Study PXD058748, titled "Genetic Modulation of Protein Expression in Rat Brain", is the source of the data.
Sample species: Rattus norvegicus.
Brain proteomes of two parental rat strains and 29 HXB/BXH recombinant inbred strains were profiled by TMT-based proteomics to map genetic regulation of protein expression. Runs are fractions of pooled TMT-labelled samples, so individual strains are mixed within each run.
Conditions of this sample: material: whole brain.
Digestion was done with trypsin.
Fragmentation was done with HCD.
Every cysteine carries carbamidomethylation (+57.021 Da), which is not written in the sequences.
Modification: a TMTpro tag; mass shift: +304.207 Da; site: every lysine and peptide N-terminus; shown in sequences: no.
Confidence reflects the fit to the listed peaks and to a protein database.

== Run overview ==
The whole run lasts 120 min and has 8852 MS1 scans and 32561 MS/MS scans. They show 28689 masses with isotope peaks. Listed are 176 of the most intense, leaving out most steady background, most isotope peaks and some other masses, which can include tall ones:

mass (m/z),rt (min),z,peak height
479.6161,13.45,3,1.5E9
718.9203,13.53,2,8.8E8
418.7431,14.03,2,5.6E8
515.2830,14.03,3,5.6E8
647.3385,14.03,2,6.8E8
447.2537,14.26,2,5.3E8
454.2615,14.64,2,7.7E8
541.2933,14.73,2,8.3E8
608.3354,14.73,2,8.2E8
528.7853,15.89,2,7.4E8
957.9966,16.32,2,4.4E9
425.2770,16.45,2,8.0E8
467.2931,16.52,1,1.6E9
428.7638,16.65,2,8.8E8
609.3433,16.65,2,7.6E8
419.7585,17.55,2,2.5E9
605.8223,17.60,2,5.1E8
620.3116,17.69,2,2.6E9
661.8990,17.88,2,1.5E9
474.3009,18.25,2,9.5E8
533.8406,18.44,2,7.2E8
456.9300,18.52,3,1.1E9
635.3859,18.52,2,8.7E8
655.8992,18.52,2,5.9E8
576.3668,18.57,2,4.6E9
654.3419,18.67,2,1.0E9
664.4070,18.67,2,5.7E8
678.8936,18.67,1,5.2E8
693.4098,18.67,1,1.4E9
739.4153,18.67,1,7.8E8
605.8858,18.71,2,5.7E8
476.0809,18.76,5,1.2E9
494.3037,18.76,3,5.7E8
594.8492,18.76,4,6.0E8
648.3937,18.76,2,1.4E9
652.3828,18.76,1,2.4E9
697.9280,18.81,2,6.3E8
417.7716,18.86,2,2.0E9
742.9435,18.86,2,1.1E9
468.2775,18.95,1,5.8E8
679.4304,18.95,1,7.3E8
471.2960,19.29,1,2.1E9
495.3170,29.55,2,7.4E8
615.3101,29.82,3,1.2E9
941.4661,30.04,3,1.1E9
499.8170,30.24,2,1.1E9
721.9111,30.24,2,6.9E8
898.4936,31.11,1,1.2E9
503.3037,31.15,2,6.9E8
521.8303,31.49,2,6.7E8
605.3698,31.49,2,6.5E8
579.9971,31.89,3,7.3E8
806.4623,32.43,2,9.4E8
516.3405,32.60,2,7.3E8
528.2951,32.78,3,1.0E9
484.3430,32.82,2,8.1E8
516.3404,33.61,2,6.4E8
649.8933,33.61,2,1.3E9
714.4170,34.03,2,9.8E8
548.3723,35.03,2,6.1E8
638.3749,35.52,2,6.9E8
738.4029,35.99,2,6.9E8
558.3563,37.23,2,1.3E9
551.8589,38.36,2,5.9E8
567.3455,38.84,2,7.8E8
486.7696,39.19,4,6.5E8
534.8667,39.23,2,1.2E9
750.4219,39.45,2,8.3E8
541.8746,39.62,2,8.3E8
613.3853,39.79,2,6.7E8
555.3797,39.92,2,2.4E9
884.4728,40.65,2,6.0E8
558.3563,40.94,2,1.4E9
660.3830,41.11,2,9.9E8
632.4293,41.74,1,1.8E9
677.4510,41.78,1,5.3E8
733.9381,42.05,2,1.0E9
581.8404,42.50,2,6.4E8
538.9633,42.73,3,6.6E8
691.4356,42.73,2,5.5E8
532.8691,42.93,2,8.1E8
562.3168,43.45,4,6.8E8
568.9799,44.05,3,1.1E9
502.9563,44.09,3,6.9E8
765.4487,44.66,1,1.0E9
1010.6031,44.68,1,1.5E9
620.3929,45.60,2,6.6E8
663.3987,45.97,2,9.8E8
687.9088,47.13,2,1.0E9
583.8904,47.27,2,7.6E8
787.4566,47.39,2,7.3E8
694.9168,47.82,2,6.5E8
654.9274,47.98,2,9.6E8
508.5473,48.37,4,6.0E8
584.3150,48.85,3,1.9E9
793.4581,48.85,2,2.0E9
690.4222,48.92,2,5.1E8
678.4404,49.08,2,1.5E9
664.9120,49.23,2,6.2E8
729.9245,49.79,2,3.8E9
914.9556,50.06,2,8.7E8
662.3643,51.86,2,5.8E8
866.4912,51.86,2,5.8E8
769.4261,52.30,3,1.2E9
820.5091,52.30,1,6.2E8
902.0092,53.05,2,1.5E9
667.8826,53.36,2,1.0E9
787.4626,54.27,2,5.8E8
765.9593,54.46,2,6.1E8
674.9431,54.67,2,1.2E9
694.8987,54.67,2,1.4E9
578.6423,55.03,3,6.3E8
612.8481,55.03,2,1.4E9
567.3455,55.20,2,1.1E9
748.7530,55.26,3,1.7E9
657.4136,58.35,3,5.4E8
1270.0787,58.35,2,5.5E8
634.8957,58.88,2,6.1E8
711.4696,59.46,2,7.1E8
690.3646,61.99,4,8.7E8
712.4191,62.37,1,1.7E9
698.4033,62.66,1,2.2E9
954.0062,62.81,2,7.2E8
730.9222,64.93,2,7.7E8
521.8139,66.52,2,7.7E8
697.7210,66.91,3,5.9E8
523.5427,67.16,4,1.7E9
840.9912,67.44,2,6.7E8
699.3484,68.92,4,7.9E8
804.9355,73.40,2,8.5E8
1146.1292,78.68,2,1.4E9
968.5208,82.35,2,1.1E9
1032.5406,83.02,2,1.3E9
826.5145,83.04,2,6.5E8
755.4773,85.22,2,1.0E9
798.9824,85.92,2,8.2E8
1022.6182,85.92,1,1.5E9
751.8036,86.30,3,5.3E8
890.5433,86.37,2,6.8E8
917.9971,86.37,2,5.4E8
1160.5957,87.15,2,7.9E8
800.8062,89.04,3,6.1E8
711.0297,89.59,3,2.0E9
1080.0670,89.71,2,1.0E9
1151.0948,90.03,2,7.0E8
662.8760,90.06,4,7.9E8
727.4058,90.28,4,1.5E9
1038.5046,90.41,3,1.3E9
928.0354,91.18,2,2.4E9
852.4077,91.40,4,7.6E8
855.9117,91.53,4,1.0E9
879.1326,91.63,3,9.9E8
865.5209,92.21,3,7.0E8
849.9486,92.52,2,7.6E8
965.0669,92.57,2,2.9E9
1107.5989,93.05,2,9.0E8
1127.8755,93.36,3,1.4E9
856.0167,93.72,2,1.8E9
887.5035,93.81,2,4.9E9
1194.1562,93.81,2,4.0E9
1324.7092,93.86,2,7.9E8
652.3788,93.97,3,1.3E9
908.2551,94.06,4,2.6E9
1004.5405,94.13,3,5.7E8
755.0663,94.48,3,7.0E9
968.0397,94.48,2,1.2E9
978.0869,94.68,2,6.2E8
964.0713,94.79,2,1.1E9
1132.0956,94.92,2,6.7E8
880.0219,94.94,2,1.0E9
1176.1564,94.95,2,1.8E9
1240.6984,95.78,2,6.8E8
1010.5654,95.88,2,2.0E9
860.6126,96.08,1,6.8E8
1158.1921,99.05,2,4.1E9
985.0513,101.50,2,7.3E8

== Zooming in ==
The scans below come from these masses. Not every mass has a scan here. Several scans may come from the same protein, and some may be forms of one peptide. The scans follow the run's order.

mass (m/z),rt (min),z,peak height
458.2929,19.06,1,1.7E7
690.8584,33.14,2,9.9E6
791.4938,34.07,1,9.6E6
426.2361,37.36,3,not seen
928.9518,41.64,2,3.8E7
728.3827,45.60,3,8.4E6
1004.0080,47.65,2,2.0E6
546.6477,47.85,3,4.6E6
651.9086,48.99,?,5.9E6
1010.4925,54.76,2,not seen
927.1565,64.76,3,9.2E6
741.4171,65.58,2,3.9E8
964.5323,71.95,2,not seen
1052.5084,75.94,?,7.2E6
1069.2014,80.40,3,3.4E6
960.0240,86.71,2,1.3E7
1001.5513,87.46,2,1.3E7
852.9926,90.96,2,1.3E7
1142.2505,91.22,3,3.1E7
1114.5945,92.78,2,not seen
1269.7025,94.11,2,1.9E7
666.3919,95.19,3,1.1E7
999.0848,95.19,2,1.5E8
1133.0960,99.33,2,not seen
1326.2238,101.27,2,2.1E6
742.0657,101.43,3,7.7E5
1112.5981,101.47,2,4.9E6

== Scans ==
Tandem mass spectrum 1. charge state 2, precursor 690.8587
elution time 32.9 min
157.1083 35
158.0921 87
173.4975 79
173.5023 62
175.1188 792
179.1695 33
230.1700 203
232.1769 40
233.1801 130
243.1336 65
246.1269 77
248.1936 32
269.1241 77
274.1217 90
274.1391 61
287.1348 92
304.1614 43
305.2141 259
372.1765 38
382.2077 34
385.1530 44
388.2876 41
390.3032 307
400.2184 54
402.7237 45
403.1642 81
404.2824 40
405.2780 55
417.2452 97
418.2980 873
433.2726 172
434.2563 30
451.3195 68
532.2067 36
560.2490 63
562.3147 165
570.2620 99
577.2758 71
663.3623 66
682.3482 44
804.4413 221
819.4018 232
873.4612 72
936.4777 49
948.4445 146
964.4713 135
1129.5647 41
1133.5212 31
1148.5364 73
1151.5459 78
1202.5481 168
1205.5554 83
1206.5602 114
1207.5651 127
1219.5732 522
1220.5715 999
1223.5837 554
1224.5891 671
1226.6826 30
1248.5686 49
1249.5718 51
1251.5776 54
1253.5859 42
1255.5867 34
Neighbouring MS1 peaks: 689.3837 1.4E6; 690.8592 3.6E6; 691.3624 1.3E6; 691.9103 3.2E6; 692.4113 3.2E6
Sequence: QEELCLER - almost certain, 99%
Source protein: Retinol-binding protein 4 (Rbp4, P04916)
Assignments: y(1) at 175.12; y(2) at 304.16; y(3) at 417.25; y(4) at 577.28; y(6) at 819.40; y(7) at 948.44; b(1) at 433.27; b(2) at 562.31; b(4) at 804.44; b(5) at 964.47; y(1)-H2O at 157.11; y(1)-NH3 at 158.09; y(2)-NH3 at 287.13; y(3)-NH3 at 400.22; y(4)-NH3 at 560.25; a(1) at 405.28; a(3) at 663.36; a(5) at 936.48; parent-NH3^2 at 682.35; int. EEL at 372.18; int. ELC-H2O at 385.15; int. ELC at 403.16; int. EELC at 532.21; intact tag at 305.21

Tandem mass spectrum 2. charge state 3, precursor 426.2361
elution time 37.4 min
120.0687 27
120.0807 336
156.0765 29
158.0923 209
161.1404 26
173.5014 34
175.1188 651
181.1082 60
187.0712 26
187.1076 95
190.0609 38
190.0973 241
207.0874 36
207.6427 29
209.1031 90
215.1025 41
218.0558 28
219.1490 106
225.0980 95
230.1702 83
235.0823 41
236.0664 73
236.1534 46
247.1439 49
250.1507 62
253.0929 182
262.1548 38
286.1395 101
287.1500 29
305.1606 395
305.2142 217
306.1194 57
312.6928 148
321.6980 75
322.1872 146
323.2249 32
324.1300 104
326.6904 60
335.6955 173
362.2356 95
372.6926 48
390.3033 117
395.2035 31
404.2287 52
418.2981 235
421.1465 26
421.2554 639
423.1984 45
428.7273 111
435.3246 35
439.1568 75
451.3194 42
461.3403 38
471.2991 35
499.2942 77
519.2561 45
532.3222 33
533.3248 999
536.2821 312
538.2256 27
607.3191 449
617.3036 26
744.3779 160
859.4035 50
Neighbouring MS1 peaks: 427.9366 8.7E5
Sequence: LDHADVFR - almost certain, 99%
Source protein: SET binding factor 1 (Sbf1, M0RAP5)
Assignments: y(1) at 175.12; y(2) at 322.19; y(3) at 421.26; y(4) at 536.28; y(5) at 607.32; y(6) at 744.38; y(6)^2 at 372.69; y(7) at 859.40; b(1) at 418.30; b(2) at 533.32; b(3)^2 at 335.70; b(5)^2 at 428.73; y(1)-NH3 at 158.09; y(2)-NH3 at 305.16; y(3)-NH3 at 404.23; y(4)-NH3 at 519.26; b(3)-H2O^2 at 326.69; a(1) at 390.30; int. HA-CO at 181.11; int. AD at 187.07; int. DV-CO at 187.11; int. HA at 209.10; int. DV at 215.10; int. VF-CO at 219.15; int. DH-CO at 225.10; int. VF at 247.14; int. DH at 253.09; int. ADV at 286.14; int. DHA at 324.13; int. HADV at 423.20; int. DHAD at 439.16; immonium F at 120.08; intact tag at 305.21

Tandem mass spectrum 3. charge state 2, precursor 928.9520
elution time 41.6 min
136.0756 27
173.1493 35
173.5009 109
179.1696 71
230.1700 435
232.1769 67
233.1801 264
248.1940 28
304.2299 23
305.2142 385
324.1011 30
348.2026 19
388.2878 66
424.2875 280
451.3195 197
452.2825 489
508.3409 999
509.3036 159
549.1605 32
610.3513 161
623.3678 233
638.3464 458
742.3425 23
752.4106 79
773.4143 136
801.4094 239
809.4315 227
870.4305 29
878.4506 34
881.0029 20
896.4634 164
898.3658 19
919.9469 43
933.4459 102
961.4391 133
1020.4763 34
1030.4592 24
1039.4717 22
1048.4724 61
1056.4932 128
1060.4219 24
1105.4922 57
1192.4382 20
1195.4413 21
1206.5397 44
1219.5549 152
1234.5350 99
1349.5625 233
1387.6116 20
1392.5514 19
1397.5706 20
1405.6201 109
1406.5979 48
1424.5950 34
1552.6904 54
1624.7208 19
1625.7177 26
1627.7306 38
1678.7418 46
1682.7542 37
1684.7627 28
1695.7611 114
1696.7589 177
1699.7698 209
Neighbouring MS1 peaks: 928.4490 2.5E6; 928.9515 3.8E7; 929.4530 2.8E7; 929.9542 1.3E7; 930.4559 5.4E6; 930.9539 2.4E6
Sequence: FGEYCSGEDGK - almost certain, 99%
Source protein: SBF1/SBF2 domain-containing protein (6430548M08Rikl, A6IZL7)
Assignments: y(1) at 451.32; y(2) at 508.34; y(3) at 623.37; y(4) at 752.41; y(5) at 809.43; y(6) at 896.46; y(7) at 1056.49; y(8) at 1219.55; y(10) at 1405.62; b(1) at 452.28; b(2) at 509.30; b(3) at 638.35; b(4) at 801.41; b(5) at 961.44; b(6) at 1048.47; b(7) at 1105.49; b(8) at 1234.54; b(9) at 1349.56; y(6)-H2O at 878.45; y(7)-NH3 at 1039.47; y(10)-H2O at 1387.61; b(6)-H2O at 1030.46; a(1) at 424.29; a(3) at 610.35; a(4) at 773.41; a(5) at 933.45; a(6) at 1020.48; a(8) at 1206.54; parent-H2O^2 at 919.95; int. YC at 324.10; immonium Y at 136.08; intact tag at 305.21

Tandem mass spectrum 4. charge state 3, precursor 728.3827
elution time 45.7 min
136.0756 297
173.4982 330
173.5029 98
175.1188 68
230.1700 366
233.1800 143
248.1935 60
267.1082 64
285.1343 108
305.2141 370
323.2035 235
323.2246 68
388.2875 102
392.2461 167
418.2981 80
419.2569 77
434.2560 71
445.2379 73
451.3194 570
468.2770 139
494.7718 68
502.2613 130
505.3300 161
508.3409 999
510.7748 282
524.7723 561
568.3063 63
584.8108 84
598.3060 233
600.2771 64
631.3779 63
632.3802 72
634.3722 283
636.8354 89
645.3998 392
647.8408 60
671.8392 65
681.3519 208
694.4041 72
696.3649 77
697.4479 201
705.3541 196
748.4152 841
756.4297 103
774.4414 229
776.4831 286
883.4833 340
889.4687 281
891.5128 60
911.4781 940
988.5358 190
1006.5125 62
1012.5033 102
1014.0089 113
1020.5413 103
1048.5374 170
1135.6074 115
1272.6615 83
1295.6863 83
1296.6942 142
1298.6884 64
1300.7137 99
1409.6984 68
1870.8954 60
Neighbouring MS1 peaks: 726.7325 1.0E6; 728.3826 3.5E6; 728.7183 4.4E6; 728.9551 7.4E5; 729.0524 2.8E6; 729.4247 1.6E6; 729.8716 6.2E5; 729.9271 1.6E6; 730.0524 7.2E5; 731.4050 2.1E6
Sequence: SLENYHFVDEHGK - almost certain, 99%
Source protein: Clathrin interactor 1 (Clint1, A0A0G2JW94)
Assignments: y(1) at 451.32; y(2) at 508.34; y(3) at 645.40; y(3)^2 at 323.20; y(4) at 774.44; y(5) at 889.47; y(5)^2 at 445.24; y(6) at 988.54; y(6)^2 at 494.77; y(7) at 1135.61; y(7)^2 at 568.31; y(8) at 1272.66; y(8)^2 at 636.84; b(1) at 392.25; b(2) at 505.33; b(3) at 634.37; b(4) at 748.42; b(5) at 911.48; b(6) at 1048.54; b(6)^2 at 524.77; b(7)^2 at 598.31; b(8)^2 at 647.84; b(9) at 1409.70; b(9)^2 at 705.35; y(4)-H2O at 756.43; a(5) at 883.48; a(6) at 1020.54; int. EH at 267.11; int. HF at 285.13; immonium Y at 136.08; intact tag at 305.21

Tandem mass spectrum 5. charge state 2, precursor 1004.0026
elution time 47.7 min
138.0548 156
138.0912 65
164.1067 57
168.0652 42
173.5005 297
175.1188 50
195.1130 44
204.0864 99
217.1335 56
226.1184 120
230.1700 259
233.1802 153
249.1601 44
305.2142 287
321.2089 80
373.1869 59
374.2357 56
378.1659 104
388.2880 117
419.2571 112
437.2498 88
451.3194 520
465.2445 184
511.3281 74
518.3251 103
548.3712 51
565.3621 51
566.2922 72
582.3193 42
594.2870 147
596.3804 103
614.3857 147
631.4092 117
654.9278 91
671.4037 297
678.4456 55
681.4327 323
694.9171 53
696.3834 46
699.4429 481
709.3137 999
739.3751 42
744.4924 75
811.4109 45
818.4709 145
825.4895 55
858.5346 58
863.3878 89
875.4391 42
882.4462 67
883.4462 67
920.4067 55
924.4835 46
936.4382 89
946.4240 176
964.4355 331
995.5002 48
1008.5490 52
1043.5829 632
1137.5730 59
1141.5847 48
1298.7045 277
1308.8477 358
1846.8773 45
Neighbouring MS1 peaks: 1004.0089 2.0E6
Sequence: CEDPGTPQFGYK - highly likely, 90%
Source protein: CUB and Sushi multiple domains 2 (Csmd2, A0ABK0LJ80)
Assignments: y(1) at 451.32; y(2) at 614.39; y(3) at 671.40; y(4) at 818.47; y(6) at 1043.58; y(9) at 1298.70; b(1) at 465.24; b(2) at 594.29; b(3) at 709.31; b(5) at 863.39; b(6) at 964.44; b(6)-H2O at 946.42; a(1) at 437.25; a(2) at 566.29; a(6) at 936.44; parent-NH3^2 at 995.50; int. PQ at 226.12; int. PQF at 373.19; intact tag at 305.21

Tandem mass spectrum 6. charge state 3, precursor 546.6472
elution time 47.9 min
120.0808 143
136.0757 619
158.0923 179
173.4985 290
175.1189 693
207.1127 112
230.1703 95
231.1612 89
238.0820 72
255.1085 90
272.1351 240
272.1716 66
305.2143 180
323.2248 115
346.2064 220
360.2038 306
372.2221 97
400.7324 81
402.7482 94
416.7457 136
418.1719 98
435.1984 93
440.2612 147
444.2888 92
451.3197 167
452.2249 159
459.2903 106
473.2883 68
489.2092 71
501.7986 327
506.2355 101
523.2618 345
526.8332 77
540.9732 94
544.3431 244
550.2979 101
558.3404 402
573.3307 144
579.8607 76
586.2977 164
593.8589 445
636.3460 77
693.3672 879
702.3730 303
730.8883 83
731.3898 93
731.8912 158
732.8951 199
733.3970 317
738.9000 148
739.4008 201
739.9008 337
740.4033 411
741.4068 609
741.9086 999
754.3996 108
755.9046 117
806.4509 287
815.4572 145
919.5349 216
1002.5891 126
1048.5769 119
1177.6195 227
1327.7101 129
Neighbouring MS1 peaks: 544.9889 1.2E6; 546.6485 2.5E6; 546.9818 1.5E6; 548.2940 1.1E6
Sequence: REELIGIAYNR - almost certain, 99%
Source protein: FERM domain containing kindlin 2 (Fermt2, A0A8I6G699)
Assignments: y(1) at 175.12; y(3) at 452.22; y(4) at 523.26; y(5) at 636.35; y(6) at 693.37; y(7) at 806.45; y(8) at 919.53; y(9) at 1048.58; y(10) at 1177.62; b(1)^2 at 231.16; b(3)^2 at 360.20; b(4)^2 at 416.75; b(5)^2 at 473.29; b(6) at 1002.59; b(6)^2 at 501.80; b(7)^2 at 558.34; b(8)^2 at 593.86; y(1)-NH3 at 158.09; y(2)-NH3 at 272.14; y(3)-NH3 at 435.20; y(4)-NH3 at 506.24; b(2)-NH3 at 573.33; b(3)-NH3 at 702.37; b(4)-NH3 at 815.46; parent-NH3^3 at 540.97; immonium Y at 136.08; intact tag at 305.21

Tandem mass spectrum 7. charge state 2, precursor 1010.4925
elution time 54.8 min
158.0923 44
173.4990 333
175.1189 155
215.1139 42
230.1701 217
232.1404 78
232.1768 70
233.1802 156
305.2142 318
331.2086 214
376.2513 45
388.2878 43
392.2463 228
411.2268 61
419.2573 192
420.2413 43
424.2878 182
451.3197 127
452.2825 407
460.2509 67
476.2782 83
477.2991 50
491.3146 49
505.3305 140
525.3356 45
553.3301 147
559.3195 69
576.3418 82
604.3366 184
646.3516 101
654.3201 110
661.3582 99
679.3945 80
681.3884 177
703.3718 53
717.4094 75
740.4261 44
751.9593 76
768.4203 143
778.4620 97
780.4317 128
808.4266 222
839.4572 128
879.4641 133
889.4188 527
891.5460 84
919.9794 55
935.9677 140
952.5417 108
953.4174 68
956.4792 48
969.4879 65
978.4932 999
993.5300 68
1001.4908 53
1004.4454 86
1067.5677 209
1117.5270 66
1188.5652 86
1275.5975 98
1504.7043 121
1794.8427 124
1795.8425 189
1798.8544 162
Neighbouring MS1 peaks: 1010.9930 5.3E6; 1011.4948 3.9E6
Sequence: FTQSALDCM[+15.9949]SVEVGR - almost certain, 99%
Source protein: Dynactin subunit 1 (Dctn1, P28023)
Assignments: y(1) at 175.12; y(2) at 232.14; y(3) at 331.21; y(4) at 460.25; y(5) at 559.32; y(6) at 646.35; y(8) at 953.42; b(1) at 452.28; b(2) at 553.33; b(3) at 681.39; b(4) at 768.42; b(5) at 839.46; b(6) at 952.54; b(7) at 1067.57; y(1)-NH3 at 158.09; y(2)-NH3 at 215.11; y(8)-CH4SO at 889.42; y(9)-CH4SO at 1004.45; y(10)-CH4SO at 1117.53; y(11)-CH4SO at 1188.57; y(12)-CH4SO at 1275.60; y(14)-CH4SO at 1504.70; a(1) at 424.29; a(2) at 525.34; a(4) at 740.43; parent-CH4SO^2 at 978.49; parent-H2O^2 at 1001.49; intact tag at 305.21

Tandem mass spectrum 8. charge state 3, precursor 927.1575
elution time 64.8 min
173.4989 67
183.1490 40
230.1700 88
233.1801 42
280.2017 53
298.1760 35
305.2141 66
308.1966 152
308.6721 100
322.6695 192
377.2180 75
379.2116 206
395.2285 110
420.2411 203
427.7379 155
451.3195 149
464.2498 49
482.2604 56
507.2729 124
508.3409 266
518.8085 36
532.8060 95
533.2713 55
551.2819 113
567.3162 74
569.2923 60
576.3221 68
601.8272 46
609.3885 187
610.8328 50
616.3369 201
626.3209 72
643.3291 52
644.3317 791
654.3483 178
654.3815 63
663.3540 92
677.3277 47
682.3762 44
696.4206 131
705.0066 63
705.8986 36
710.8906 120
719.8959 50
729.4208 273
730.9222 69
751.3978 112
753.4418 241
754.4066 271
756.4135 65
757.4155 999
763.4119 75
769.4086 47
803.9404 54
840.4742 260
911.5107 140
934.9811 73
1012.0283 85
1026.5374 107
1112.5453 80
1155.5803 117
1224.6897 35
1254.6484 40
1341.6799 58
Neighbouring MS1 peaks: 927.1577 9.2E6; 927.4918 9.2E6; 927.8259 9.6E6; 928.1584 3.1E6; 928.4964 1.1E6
Sequence: DSHLPPLSSSLSVEDASGSTGK - almost certain, 99%
Source protein: Regulator of G-protein signaling 14 (Rgs14, O08773)
Assignments: y(1) at 451.32; y(2) at 508.34; y(3) at 609.39; y(4) at 696.42; y(5) at 753.44; y(6) at 840.47; y(7) at 911.51; y(8) at 1026.54; y(9) at 1155.58; y(10) at 1254.65; y(11) at 1341.68; y(18)^2 at 1012.03; b(1) at 420.24; b(2) at 507.27; b(3) at 644.33; b(3)^2 at 322.67; b(4) at 757.42; b(4)^2 at 379.21; b(5)^2 at 427.74; b(7)^2 at 532.81; b(8)^2 at 576.32; b(10)^2 at 663.35; b(11)^2 at 719.90; b(12)^2 at 763.41; b(15)^2 at 934.98; y(9)-H2O^2 at 569.29; b(3)-H2O at 626.32; b(8)-H2O^2 at 567.32; b(9)-H2O^2 at 610.83; b(10)-H2O^2 at 654.35; b(11)-H2O^2 at 710.89; b(12)-H2O^2 at 754.41; b(13)-H2O^2 at 803.94; a(3) at 616.34; a(4) at 729.42; int. PLS at 298.18; int. LPP at 308.20; int. PPLS at 395.23; int. PPLSS at 482.26; intact tag at 305.21

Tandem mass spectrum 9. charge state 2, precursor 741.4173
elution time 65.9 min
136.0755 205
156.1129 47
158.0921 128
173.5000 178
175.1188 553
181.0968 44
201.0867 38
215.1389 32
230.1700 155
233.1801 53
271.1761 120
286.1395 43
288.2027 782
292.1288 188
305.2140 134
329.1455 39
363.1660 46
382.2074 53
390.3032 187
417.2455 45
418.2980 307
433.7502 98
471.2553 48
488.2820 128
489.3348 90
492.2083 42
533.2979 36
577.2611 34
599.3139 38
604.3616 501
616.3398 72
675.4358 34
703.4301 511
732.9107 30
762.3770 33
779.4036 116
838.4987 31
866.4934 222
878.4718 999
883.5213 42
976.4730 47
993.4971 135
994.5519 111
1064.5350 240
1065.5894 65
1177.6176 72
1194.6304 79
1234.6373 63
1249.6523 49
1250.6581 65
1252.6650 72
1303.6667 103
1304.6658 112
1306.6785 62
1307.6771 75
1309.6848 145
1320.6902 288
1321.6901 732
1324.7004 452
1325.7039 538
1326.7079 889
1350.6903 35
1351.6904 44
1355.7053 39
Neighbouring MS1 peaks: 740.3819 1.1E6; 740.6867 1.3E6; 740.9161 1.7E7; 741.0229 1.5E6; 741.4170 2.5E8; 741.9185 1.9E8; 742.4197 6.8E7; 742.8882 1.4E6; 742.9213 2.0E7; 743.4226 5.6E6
Sequence: LADVYQAELR - almost certain, 99%
Source protein: Glial fibrillary acidic protein (Gfap, P47819)
Assignments: y(1) at 175.12; y(2) at 288.20; y(3) at 417.25; y(4) at 488.28; y(5) at 616.34; y(6) at 779.40; y(7) at 878.47; y(8) at 993.50; y(9) at 1064.54; b(1) at 418.30; b(2) at 489.33; b(3) at 604.36; b(4) at 703.43; b(5) at 866.49; b(6) at 994.55; b(7) at 1065.59; b(8) at 1194.63; y(1)-NH3 at 158.09; y(2)-NH3 at 271.18; y(4)-NH3 at 471.26; y(5)-NH3 at 599.31; y(6)-NH3 at 762.38; y(8)-NH3 at 976.47; a(1) at 390.30; a(4) at 675.44; a(5) at 838.50; parent-NH3^2 at 732.91; int. AE at 201.09; int. ADV at 286.14; int. YQ at 292.13; int. QAE at 329.15; int. YQA at 363.17; int. YQAE at 492.21; immonium Y at 136.08; intact tag at 305.21

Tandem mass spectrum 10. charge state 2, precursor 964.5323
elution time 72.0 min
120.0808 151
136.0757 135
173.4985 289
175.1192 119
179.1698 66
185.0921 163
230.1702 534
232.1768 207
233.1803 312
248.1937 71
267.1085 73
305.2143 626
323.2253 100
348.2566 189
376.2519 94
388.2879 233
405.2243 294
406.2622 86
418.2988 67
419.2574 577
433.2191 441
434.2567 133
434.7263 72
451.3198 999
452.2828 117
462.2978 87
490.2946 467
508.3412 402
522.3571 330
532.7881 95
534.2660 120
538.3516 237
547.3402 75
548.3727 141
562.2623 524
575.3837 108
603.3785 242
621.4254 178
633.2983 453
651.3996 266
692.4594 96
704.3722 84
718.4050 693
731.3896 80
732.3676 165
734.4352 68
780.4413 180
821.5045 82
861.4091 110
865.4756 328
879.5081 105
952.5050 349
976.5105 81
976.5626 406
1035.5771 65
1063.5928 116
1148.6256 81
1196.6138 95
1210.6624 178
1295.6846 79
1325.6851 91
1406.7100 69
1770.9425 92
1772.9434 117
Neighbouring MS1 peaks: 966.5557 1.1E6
Sequence: NALDFSPVEEAK - almost certain, 99%
Source protein: Ryanodine receptor 3 (Ryr3, A0ABK0LPH6)
Assignments: y(1) at 451.32; y(2) at 522.36; y(3) at 651.40; y(4) at 780.44; y(5) at 879.51; y(6) at 976.56; y(7) at 1063.59; y(8) at 1210.66; y(9) at 1325.69; b(1) at 419.26; b(2) at 490.29; b(3) at 603.38; b(4) at 718.41; b(5) at 865.48; b(6) at 952.51; b(8) at 1148.63; b(10) at 1406.71; a(2) at 462.30; a(3) at 575.38; int. SP at 185.09; immonium F at 120.08; intact tag at 305.21

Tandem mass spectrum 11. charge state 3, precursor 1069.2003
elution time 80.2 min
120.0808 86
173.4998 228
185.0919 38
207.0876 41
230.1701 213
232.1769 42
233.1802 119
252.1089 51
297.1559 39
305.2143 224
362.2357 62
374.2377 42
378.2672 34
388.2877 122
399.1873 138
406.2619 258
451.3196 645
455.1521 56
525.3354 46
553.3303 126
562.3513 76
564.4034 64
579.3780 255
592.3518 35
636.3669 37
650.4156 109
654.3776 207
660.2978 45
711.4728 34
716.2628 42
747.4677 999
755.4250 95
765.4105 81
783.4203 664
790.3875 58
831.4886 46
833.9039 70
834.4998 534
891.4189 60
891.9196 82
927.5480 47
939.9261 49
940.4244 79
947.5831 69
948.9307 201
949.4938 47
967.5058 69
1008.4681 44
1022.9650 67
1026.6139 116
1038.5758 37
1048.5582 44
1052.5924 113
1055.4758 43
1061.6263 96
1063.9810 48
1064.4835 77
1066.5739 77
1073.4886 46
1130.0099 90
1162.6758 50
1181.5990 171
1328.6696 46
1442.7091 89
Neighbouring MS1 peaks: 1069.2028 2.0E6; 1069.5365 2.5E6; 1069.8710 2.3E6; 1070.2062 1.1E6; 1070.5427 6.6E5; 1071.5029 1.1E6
Sequence: TFTEPSVDFNHSDDFTNISPAQK - almost certain, 99%
Source protein: RPTOR independent companion of MTOR, complex 2 (Rictor, A0A8I5ZNG4)
Assignments: y(1) at 451.32; y(2) at 579.38; y(3) at 650.42; y(4) at 747.47; y(4)^2 at 374.24; y(5) at 834.50; y(6) at 947.58; y(7) at 1061.63; y(8) at 1162.68; b(1) at 406.26; b(2) at 553.33; b(3) at 654.38; b(4) at 783.42; b(6) at 967.51; b(7) at 1066.57; b(8) at 1181.60; b(9) at 1328.67; b(10) at 1442.71; b(11)^2 at 790.39; b(12)^2 at 833.90; b(13)^2 at 891.42; b(14)^2 at 948.93; b(17)^2 at 1130.01; y(2)-NH3 at 562.35; b(3)-H2O at 636.37; b(4)-H2O at 765.41; b(6)-H2O at 949.49; b(7)-H2O at 1048.56; b(14)-H2O^2 at 939.93; b(14)-NH3^2 at 940.42; b(16)-H2O^2 at 1063.98; b(16)-NH3^2 at 1064.48; a(1) at 378.27; a(2) at 525.34; a(4) at 755.43; a(7) at 1038.58; int. PS at 185.09; int. NH at 252.11; int. PAQ at 297.16; int. PSVD at 399.19; int. HSDD at 455.15; int. PSVDFN at 660.30; immonium F at 120.08; intact tag at 305.21; b(13)^2+i at 891.92

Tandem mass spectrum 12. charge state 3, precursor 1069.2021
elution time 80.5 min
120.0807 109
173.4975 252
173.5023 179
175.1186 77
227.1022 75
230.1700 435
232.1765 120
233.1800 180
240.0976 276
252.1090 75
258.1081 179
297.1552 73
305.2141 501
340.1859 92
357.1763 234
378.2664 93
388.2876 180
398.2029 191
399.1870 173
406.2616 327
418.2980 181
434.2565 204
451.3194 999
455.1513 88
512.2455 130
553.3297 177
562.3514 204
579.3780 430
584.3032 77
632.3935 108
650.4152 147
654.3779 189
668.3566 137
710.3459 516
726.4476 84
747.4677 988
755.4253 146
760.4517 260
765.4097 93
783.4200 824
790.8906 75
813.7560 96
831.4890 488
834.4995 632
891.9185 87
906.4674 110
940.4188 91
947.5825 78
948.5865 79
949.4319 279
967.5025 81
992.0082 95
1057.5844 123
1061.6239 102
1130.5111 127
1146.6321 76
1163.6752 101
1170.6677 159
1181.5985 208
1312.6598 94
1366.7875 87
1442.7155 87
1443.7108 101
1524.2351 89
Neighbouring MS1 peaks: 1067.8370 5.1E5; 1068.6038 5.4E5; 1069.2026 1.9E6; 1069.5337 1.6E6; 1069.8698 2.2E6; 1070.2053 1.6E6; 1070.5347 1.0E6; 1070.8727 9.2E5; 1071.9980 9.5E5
The same precursor as scan 11 and at about the same time. Shared peaks include scan 11's b(10), y(1), y(2), y(3), y(4), y(5), y(6) and y(7).
Sequence: TFTEPSVDFNHSDDFTNISPAQK - almost certain, 99%
Source protein: RPTOR independent companion of MTOR, complex 2 (Rictor, A0A8I5ZNG4)
Assignments: y(1) at 451.32; y(2) at 579.38; y(3) at 650.42; y(4) at 747.47; y(5) at 834.50; y(6) at 947.58; y(7) at 1061.62; b(1) at 406.26; b(2) at 553.33; b(3) at 654.38; b(4) at 783.42; b(6) at 967.50; b(8) at 1181.60; b(10) at 1442.72; y(2)-NH3 at 562.35; b(4)-H2O at 765.41; b(14)-NH3^2 at 940.42; a(1) at 378.27; a(4) at 755.43; int. EP at 227.10; int. NH at 252.11; int. PAQ at 297.16; int. PSVD at 399.19; int. HSDD at 455.15; immonium F at 120.08; intact tag at 305.21; y(6)+i at 948.59; b(10)+i at 1443.71

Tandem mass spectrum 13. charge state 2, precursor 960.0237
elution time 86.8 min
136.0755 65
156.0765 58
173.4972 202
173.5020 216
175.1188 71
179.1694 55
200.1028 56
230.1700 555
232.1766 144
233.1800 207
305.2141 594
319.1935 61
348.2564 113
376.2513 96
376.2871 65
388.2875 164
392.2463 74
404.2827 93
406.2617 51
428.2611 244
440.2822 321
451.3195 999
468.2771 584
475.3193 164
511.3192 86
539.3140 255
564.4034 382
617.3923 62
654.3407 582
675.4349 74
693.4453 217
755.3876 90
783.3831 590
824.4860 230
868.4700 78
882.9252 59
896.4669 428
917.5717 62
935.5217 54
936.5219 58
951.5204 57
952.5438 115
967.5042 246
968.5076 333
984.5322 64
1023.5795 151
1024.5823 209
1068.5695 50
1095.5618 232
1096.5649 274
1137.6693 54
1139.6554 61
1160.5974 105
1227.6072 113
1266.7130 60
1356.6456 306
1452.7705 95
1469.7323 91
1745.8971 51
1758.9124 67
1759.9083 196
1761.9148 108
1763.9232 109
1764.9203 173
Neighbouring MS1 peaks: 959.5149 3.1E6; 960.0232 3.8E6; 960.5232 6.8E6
Sequence: YADELAQMELK - almost certain, 99%
Source protein: Tax1-binding protein 1 homolog (Tax1bp1, Q66HA4)
Assignments: y(1) at 451.32; y(2) at 564.40; y(3) at 693.45; y(4) at 824.49; y(5) at 952.54; y(6) at 1023.58; b(1) at 468.28; b(2) at 539.31; b(3) at 654.34; b(4) at 783.38; b(5) at 896.47; b(6) at 967.50; b(7) at 1095.56; y(3)-H2O at 675.43; y(5)-NH3 at 935.52; a(1) at 440.28; a(2) at 511.32; a(4) at 755.39; a(5) at 868.47; int. AQ at 200.10; immonium Y at 136.08; intact tag at 305.21; y(5)-NH3+i at 936.52; b(7)+i at 1096.56

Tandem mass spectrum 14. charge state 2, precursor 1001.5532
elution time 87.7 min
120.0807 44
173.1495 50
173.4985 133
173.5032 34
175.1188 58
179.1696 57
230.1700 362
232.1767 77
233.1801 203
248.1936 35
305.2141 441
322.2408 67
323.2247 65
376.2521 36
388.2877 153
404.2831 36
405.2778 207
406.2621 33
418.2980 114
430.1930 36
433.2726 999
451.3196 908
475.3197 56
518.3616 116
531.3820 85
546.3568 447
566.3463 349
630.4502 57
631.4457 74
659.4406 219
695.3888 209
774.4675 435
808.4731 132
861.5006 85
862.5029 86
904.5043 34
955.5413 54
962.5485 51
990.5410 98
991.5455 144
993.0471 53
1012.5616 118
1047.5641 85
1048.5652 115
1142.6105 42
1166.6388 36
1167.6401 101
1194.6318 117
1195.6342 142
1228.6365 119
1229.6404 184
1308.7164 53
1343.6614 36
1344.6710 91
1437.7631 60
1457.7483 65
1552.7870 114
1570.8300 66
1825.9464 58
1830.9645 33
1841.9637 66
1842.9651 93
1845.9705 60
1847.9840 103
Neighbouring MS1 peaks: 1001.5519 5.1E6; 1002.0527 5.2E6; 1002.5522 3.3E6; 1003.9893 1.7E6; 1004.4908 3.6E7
Sequence: QLLDSEGFLEDK - almost certain, 99%
Source protein: TBC1 domain family member 9B (Tbc1d9b, F1LRL4)
Assignments: y(1) at 451.32; y(2) at 566.35; y(3) at 695.39; y(4) at 808.47; y(5) at 955.54; y(6) at 1012.56; y(8) at 1228.64; y(9) at 1343.66; b(1) at 433.27; b(2) at 546.36; b(3) at 659.44; b(4) at 774.47; b(5) at 861.50; b(6) at 990.54; b(7) at 1047.56; b(8) at 1194.63; a(1) at 405.28; a(2) at 518.36; a(3) at 631.45; a(6) at 962.55; a(8) at 1166.64; parent-NH3^2 at 993.05; immonium F at 120.08; intact tag at 305.21; b(5)+i at 862.50; b(8)+i at 1195.63

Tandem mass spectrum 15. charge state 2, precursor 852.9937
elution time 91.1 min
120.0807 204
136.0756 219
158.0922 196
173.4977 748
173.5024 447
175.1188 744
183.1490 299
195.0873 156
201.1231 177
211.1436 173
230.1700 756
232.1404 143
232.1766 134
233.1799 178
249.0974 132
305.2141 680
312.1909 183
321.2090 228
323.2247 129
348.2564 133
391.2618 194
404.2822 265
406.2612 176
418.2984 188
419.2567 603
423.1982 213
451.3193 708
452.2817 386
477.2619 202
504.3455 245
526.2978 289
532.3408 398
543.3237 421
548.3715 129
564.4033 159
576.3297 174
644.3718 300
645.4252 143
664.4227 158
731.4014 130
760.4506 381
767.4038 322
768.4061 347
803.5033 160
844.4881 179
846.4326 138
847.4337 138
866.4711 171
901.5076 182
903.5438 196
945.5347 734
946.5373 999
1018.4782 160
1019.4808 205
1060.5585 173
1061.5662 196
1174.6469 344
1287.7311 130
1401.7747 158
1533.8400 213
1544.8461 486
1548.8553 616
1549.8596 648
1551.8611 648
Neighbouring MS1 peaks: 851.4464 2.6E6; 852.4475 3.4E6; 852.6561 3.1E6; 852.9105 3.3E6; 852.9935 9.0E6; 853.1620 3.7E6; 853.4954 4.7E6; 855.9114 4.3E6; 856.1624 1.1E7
Sequence: NLIDTLSTPLTGR - almost certain, 99%
Source protein: ARFGEF family member 3 (Arfgef3, A0A8I5ZMK5)
Assignments: y(1) at 175.12; y(2) at 232.14; y(5) at 543.32; y(6) at 644.37; y(7) at 731.40; y(8) at 844.49; y(9) at 945.53; y(10) at 1060.56; b(1) at 419.26; b(2) at 532.34; b(3) at 645.43; b(4) at 760.45; y(1)-NH3 at 158.09; y(5)-NH3 at 526.30; a(1) at 391.26; a(2) at 504.35; int. TPL at 312.19; intact tag at 305.21; y(10)+i at 1061.57

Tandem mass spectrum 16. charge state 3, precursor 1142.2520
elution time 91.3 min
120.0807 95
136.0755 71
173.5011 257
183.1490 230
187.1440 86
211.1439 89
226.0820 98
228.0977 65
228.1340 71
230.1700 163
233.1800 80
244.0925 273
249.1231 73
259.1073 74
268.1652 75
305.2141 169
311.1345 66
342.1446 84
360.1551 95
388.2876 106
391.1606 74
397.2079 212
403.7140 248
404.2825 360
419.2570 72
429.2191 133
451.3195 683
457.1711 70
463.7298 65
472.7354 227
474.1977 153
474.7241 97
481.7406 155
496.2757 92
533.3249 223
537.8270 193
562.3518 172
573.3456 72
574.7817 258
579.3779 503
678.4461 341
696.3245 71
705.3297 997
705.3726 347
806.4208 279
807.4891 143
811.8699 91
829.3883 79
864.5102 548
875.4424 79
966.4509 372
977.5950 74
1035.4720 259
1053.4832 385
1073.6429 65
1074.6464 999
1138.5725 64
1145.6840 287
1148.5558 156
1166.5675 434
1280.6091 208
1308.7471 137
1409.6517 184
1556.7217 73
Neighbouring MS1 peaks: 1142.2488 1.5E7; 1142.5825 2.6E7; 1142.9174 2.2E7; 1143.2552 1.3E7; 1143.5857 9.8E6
Sequence: VEGDTCSLNEFTITGSTYAPIGEVQK - almost certain, 99%
Source protein: Sarcoplasmic/endoplasmic reticulum calcium ATPase 2 (Atp2a2, P11507)
Assignments: y(1) at 451.32; y(2) at 579.38; y(3) at 678.45; y(4) at 807.49; y(5) at 864.51; y(6) at 977.60; y(7) at 1074.65; y(7)^2 at 537.83; y(8) at 1145.68; y(8)^2 at 573.35; y(9) at 1308.75; b(1) at 404.28; b(2) at 533.32; b(4) at 705.37; b(5) at 806.42; b(6) at 966.45; b(7) at 1053.48; b(8) at 1166.57; b(9) at 1280.61; b(10) at 1409.65; b(11) at 1556.72; b(7)-H2O at 1035.47; b(8)-H2O at 1148.56; a(3) at 562.35; a(8) at 1138.57; int. PI-CO at 183.15; int. PI at 211.14; int. NE-H2O at 226.08; int. LN at 228.13; int. NE at 244.09; int. FT at 249.12; int. PIG at 268.17; int. NEF at 391.16; int. PIGE at 397.21; int. PIGEV at 496.28; immonium F at 120.08; immonium Y at 136.08; intact tag at 305.21

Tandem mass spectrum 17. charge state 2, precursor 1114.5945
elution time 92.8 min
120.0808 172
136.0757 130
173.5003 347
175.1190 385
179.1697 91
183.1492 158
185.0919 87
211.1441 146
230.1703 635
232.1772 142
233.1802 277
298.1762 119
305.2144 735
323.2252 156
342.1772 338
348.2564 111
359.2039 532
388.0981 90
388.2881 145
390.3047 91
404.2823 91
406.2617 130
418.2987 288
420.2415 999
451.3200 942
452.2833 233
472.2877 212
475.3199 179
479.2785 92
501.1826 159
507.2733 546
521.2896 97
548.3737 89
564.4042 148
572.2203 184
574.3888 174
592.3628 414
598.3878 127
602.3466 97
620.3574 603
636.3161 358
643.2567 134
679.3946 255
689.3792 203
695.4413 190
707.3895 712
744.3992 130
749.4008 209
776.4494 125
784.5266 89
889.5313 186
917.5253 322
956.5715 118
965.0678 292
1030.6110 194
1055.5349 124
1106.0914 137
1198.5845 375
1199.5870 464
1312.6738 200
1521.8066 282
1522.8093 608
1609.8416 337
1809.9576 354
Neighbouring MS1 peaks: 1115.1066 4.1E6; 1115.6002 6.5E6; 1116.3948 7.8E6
Sequence: DSLSPLIGSFYGSQLPSR - almost certain, 99%
Source protein: CUB and Sushi multiple domains 2 (Csmd2, A0ABK0LJ80)
Assignments: y(1) at 175.12; y(3) at 359.20; y(4) at 472.29; y(7) at 744.40; y(11) at 1198.58; y(14) at 1521.81; b(1) at 420.24; b(2) at 507.27; b(3) at 620.36; b(4) at 707.39; b(6) at 917.53; b(7) at 1030.61; y(3)-NH3 at 342.18; b(3)-H2O at 602.35; b(4)-H2O at 689.38; a(2) at 479.28; a(3) at 592.36; a(4) at 679.39; a(6) at 889.53; parent-NH3^2 at 1106.09; int. PL-CO at 183.15; int. SP at 185.09; int. PL at 211.14; int. LSP at 298.18; immonium F at 120.08; immonium Y at 136.08; intact tag at 305.21; y(11)+i at 1199.59

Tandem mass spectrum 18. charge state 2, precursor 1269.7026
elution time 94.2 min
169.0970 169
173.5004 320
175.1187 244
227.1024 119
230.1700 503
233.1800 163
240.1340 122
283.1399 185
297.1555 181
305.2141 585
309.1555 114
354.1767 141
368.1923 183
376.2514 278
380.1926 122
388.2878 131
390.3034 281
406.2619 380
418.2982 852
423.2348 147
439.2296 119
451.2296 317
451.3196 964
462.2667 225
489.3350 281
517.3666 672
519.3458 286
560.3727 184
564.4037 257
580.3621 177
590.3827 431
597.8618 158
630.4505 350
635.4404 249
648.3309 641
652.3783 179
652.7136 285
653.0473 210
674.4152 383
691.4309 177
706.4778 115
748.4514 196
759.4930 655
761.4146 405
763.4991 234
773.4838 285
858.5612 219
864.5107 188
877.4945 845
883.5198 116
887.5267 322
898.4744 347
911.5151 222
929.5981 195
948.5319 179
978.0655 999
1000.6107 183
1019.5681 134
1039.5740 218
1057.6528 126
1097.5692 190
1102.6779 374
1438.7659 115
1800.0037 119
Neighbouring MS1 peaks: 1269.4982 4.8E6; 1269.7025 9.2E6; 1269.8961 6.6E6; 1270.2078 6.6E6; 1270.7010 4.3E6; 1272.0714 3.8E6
Sequence: TLATGYQYSFPELGAALK - almost certain, 99%
Source protein: Short chain dehydrogenase/reductase family 39U, member 1 (Sdr39u1, A0A8I6AMY4)
Assignments: y(1) at 451.32; y(2) at 564.40; y(3) at 635.44; y(4) at 706.48; y(5) at 763.50; y(8) at 1102.68; b(1) at 406.26; b(2) at 519.35; b(3) at 590.38; b(4) at 691.43; b(5) at 748.45; b(6) at 911.52; b(7) at 1039.57; a(6) at 883.52; intact tag at 305.21

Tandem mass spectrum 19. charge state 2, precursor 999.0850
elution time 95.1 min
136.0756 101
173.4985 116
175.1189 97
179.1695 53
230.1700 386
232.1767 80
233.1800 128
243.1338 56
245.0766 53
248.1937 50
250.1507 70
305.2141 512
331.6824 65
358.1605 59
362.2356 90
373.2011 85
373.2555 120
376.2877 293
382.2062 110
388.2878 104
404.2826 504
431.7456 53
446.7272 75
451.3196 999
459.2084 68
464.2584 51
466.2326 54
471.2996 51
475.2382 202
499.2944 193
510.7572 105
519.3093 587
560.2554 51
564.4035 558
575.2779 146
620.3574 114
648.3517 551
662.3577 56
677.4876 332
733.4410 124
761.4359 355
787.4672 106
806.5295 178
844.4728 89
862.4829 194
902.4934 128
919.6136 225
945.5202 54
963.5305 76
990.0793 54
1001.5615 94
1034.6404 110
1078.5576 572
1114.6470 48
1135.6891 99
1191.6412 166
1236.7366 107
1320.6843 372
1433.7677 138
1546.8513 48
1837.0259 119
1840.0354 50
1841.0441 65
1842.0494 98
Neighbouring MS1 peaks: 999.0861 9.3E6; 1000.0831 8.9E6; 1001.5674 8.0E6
Sequence: VDELTTDLEILK - almost certain, 99%
Source protein: Dynactin subunit 1 (Dctn1, P28023)
Assignments: y(1) at 451.32; y(2) at 564.40; y(3) at 677.49; y(4) at 806.53; y(5) at 919.61; y(6) at 1034.64; y(7) at 1135.69; y(8) at 1236.74; b(1) at 404.28; b(2) at 519.31; b(3) at 648.35; b(4) at 761.44; b(5) at 862.48; b(6) at 963.53; b(7) at 1078.56; b(8) at 1191.64; b(9) at 1320.68; b(10) at 1433.77; b(11) at 1546.85; b(5)-H2O at 844.47; b(6)-H2O at 945.52; a(1) at 376.29; a(3) at 620.36; a(4) at 733.44; parent-H2O^2 at 990.08; int. EL at 243.13; int. DE at 245.08; int. DEL at 358.16; int. DELT at 459.21; intact tag at 305.21

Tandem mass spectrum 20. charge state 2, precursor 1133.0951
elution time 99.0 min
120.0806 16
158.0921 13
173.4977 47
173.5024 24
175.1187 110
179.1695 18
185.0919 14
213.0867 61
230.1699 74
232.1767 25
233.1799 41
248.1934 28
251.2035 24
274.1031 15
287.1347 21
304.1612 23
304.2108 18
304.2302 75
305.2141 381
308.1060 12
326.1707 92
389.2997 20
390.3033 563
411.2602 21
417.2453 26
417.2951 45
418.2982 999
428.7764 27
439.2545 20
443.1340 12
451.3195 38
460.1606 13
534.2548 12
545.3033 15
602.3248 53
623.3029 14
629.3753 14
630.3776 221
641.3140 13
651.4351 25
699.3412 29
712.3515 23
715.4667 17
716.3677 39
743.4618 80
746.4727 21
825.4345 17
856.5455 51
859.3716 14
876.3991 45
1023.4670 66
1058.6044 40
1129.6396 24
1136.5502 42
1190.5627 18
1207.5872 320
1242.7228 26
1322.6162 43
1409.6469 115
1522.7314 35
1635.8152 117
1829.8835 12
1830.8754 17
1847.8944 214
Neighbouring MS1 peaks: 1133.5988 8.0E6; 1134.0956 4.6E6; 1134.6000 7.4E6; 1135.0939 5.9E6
Sequence: LPDLISDALFCNGQIER - almost certain, 99%
Source protein: Neurexin-1 (Nrxn1, Q63372)
Assignments: y(1) at 175.12; y(2) at 304.16; y(3) at 417.25; y(4) at 545.30; y(5) at 602.32; y(6) at 716.37; y(7) at 876.40; y(8) at 1023.47; y(9) at 1136.55; y(10) at 1207.59; y(11) at 1322.62; y(12) at 1409.65; y(13) at 1522.73; y(14) at 1635.82; y(16) at 1847.89; b(1) at 418.30; b(3) at 630.38; b(4) at 743.46; b(5) at 856.55; b(7) at 1058.60; b(8) at 1129.64; b(9) at 1242.72; y(1)-NH3 at 158.09; y(2)-NH3 at 287.13; y(6)-NH3 at 699.34; y(7)-NH3 at 859.37; y(10)-NH3 at 1190.56; y(16)-H2O at 1829.88; y(16)-NH3 at 1830.88; a(1) at 390.30; a(4) at 715.47; int. PD-CO at 185.09; int. PD at 213.09; int. SDA at 274.10; int. FC at 308.11; int. PDL at 326.17; int. PDLI at 439.25; int. CNGQ at 460.16; int. PDLISD at 641.31; immonium F at 120.08; intact tag at 305.21

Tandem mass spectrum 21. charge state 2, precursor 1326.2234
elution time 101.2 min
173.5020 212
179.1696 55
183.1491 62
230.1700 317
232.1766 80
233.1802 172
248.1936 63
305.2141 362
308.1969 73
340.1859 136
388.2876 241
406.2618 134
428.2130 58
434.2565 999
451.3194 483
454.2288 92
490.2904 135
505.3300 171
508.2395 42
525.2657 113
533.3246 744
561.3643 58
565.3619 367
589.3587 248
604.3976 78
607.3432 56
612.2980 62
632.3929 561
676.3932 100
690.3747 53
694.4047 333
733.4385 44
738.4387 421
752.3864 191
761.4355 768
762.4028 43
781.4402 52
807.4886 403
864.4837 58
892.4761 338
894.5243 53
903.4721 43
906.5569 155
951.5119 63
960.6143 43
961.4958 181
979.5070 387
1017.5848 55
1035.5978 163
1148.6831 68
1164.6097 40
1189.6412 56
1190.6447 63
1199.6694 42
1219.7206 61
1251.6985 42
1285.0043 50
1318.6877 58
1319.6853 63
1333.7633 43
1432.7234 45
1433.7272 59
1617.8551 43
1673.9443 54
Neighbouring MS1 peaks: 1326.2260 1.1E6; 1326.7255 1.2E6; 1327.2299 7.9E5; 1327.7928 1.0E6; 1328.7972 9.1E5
Sequence: EVVEMSPLENAIEVLENK - almost certain, 99%
Source protein: Dedicator of cytokinesis protein 4 (Dock4, A0A8I5ZNR8)
Assignments: y(1) at 451.32; y(2) at 565.36; y(3) at 694.40; y(4) at 807.49; y(5) at 906.56; y(6) at 1035.60; y(7) at 1148.68; y(8) at 1219.72; y(9) at 1333.76; b(1) at 434.26; b(2) at 533.32; b(3) at 632.39; b(4) at 761.44; b(5) at 892.48; b(6) at 979.51; b(8) at 1189.64; b(9) at 1318.69; b(10) at 1432.72; y(3)-H2O at 676.39; y(6)-H2O at 1017.58; b(6)-H2O at 961.50; a(1) at 406.26; a(2) at 505.33; a(3) at 604.40; a(4) at 733.44; a(5) at 864.48; a(6) at 951.51; int. PLE at 340.19; int. LENA at 428.21; int. PLEN at 454.23; int. PLENA at 525.27; intact tag at 305.21; b(8)+i at 1190.64; b(9)+i at 1319.69; b(10)+i at 1433.73

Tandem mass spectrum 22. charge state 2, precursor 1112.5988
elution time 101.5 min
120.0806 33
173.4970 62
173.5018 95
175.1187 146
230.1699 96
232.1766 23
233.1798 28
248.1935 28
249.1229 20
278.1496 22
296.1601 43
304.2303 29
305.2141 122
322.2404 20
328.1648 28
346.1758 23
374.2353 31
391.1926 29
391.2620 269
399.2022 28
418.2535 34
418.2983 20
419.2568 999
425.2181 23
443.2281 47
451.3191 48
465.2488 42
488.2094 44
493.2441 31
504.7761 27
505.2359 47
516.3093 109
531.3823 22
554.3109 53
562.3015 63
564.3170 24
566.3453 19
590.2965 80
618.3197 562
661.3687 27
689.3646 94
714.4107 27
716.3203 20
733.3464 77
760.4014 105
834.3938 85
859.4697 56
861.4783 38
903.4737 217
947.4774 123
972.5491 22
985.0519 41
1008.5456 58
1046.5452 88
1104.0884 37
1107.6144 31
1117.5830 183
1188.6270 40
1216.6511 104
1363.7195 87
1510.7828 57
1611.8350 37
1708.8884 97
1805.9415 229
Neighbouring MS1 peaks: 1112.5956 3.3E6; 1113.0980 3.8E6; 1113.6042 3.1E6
Sequence: NPPTFFVAVLTDINSER - almost certain, 99%
Source protein: SET binding factor 1 (Sbf1, M0RAP5)
Assignments: y(1) at 175.12; y(3) at 391.19; y(4) at 505.24; y(5) at 618.32; y(6) at 733.35; y(7) at 834.39; y(8) at 947.48; y(9) at 1046.55; y(10) at 1117.58; y(11) at 1216.65; y(12) at 1363.72; y(13) at 1510.78; y(14) at 1611.84; y(15) at 1708.89; y(16) at 1805.94; y(16)^2 at 903.47; b(1) at 419.26; b(2) at 516.31; b(4) at 714.41; b(5) at 861.48; b(6) at 1008.55; b(7) at 1107.61; y(4)-NH3 at 488.21; y(6)-NH3 at 716.32; a(1) at 391.26; parent-NH3^2 at 1104.09; int. TF at 249.12; int. PPT-H2O at 278.15; int. PPT at 296.16; int. PTF-H2O at 328.16; int. PTF at 346.18; int. PPTF at 443.23; int. FFVA at 465.25; int. PTFF at 493.24; int. PPTFF at 590.30; int. PPTFFV at 689.36; immonium F at 120.08; intact tag at 305.21

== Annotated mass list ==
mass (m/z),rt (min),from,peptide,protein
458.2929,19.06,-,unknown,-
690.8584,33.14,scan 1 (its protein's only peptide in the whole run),QEELCLER,Rbp4 (rests on one peptide)
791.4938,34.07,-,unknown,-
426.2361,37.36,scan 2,LDHADVFR,Sbf1
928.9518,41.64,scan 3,FGEYCSGEDGK,SBF1/SBF2 domain-containing protein (A6IZL7)
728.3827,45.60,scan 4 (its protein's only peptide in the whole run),SLENYHFVDEHGK,Clint1 (rests on one peptide)
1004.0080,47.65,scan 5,CEDPGTPQFGYK,Csmd2
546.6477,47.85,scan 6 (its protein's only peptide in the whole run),REELIGIAYNR,Fermt2 (rests on one peptide)
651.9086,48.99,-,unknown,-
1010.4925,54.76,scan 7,FTQSALDCM[+15.9949]SVEVGR,Dctn1
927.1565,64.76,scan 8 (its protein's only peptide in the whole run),DSHLPPLSSSLSVEDASGSTGK,Rgs14 (rests on one peptide)
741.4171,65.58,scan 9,LADVYQAELR,Gfap
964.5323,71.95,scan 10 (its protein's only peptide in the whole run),NALDFSPVEEAK,Ryr3 (rests on one peptide)
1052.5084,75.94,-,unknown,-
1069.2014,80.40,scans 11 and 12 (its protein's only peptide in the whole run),TFTEPSVDFNHSDDFTNISPAQK,Rictor (rests on one peptide)
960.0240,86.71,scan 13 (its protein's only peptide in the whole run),YADELAQMELK,Tax1bp1 (rests on one peptide)
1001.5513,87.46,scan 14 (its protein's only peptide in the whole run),QLLDSEGFLEDK,Tbc1d9b (rests on one peptide)
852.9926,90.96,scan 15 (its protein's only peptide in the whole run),NLIDTLSTPLTGR,Arfgef3 (rests on one peptide)
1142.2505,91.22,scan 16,VEGDTCSLNEFTITGSTYAPIGEVQK,Atp2a2
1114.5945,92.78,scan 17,DSLSPLIGSFYGSQLPSR,Csmd2
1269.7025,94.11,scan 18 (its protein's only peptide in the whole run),TLATGYQYSFPELGAALK,Sdr39u1 (rests on one peptide)
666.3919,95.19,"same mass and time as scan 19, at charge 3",VDELTTDLEILK,Dctn1
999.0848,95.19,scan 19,VDELTTDLEILK,Dctn1
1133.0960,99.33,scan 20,LPDLISDALFCNGQIER,Nrxn1
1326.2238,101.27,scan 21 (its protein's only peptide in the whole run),EVVEMSPLENAIEVLENK,Dock4 (rests on one peptide)
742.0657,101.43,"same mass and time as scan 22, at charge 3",NPPTFFVAVLTDINSER,Sbf1
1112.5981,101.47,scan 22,NPPTFFVAVLTDINSER,Sbf1

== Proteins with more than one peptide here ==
- Scans 2 and 22: 2 peptides of SET binding factor 1 (Sbf1, M0RAP5). These scans cover residues 61-77 and 139-146 of its 1893 residues.
- Scans 5 and 17: 2 peptides of CUB and Sushi multiple domains 2 (Csmd2, A0ABK0LJ80). These scans cover residues 1284-1295 and 1579-1596 of its 3640 residues.
- Scans 7 and 19: 2 peptides of Dynactin subunit 1 (Dctn1, P28023). These scans cover residues 331-342 and 751-765 of its 1280 residues.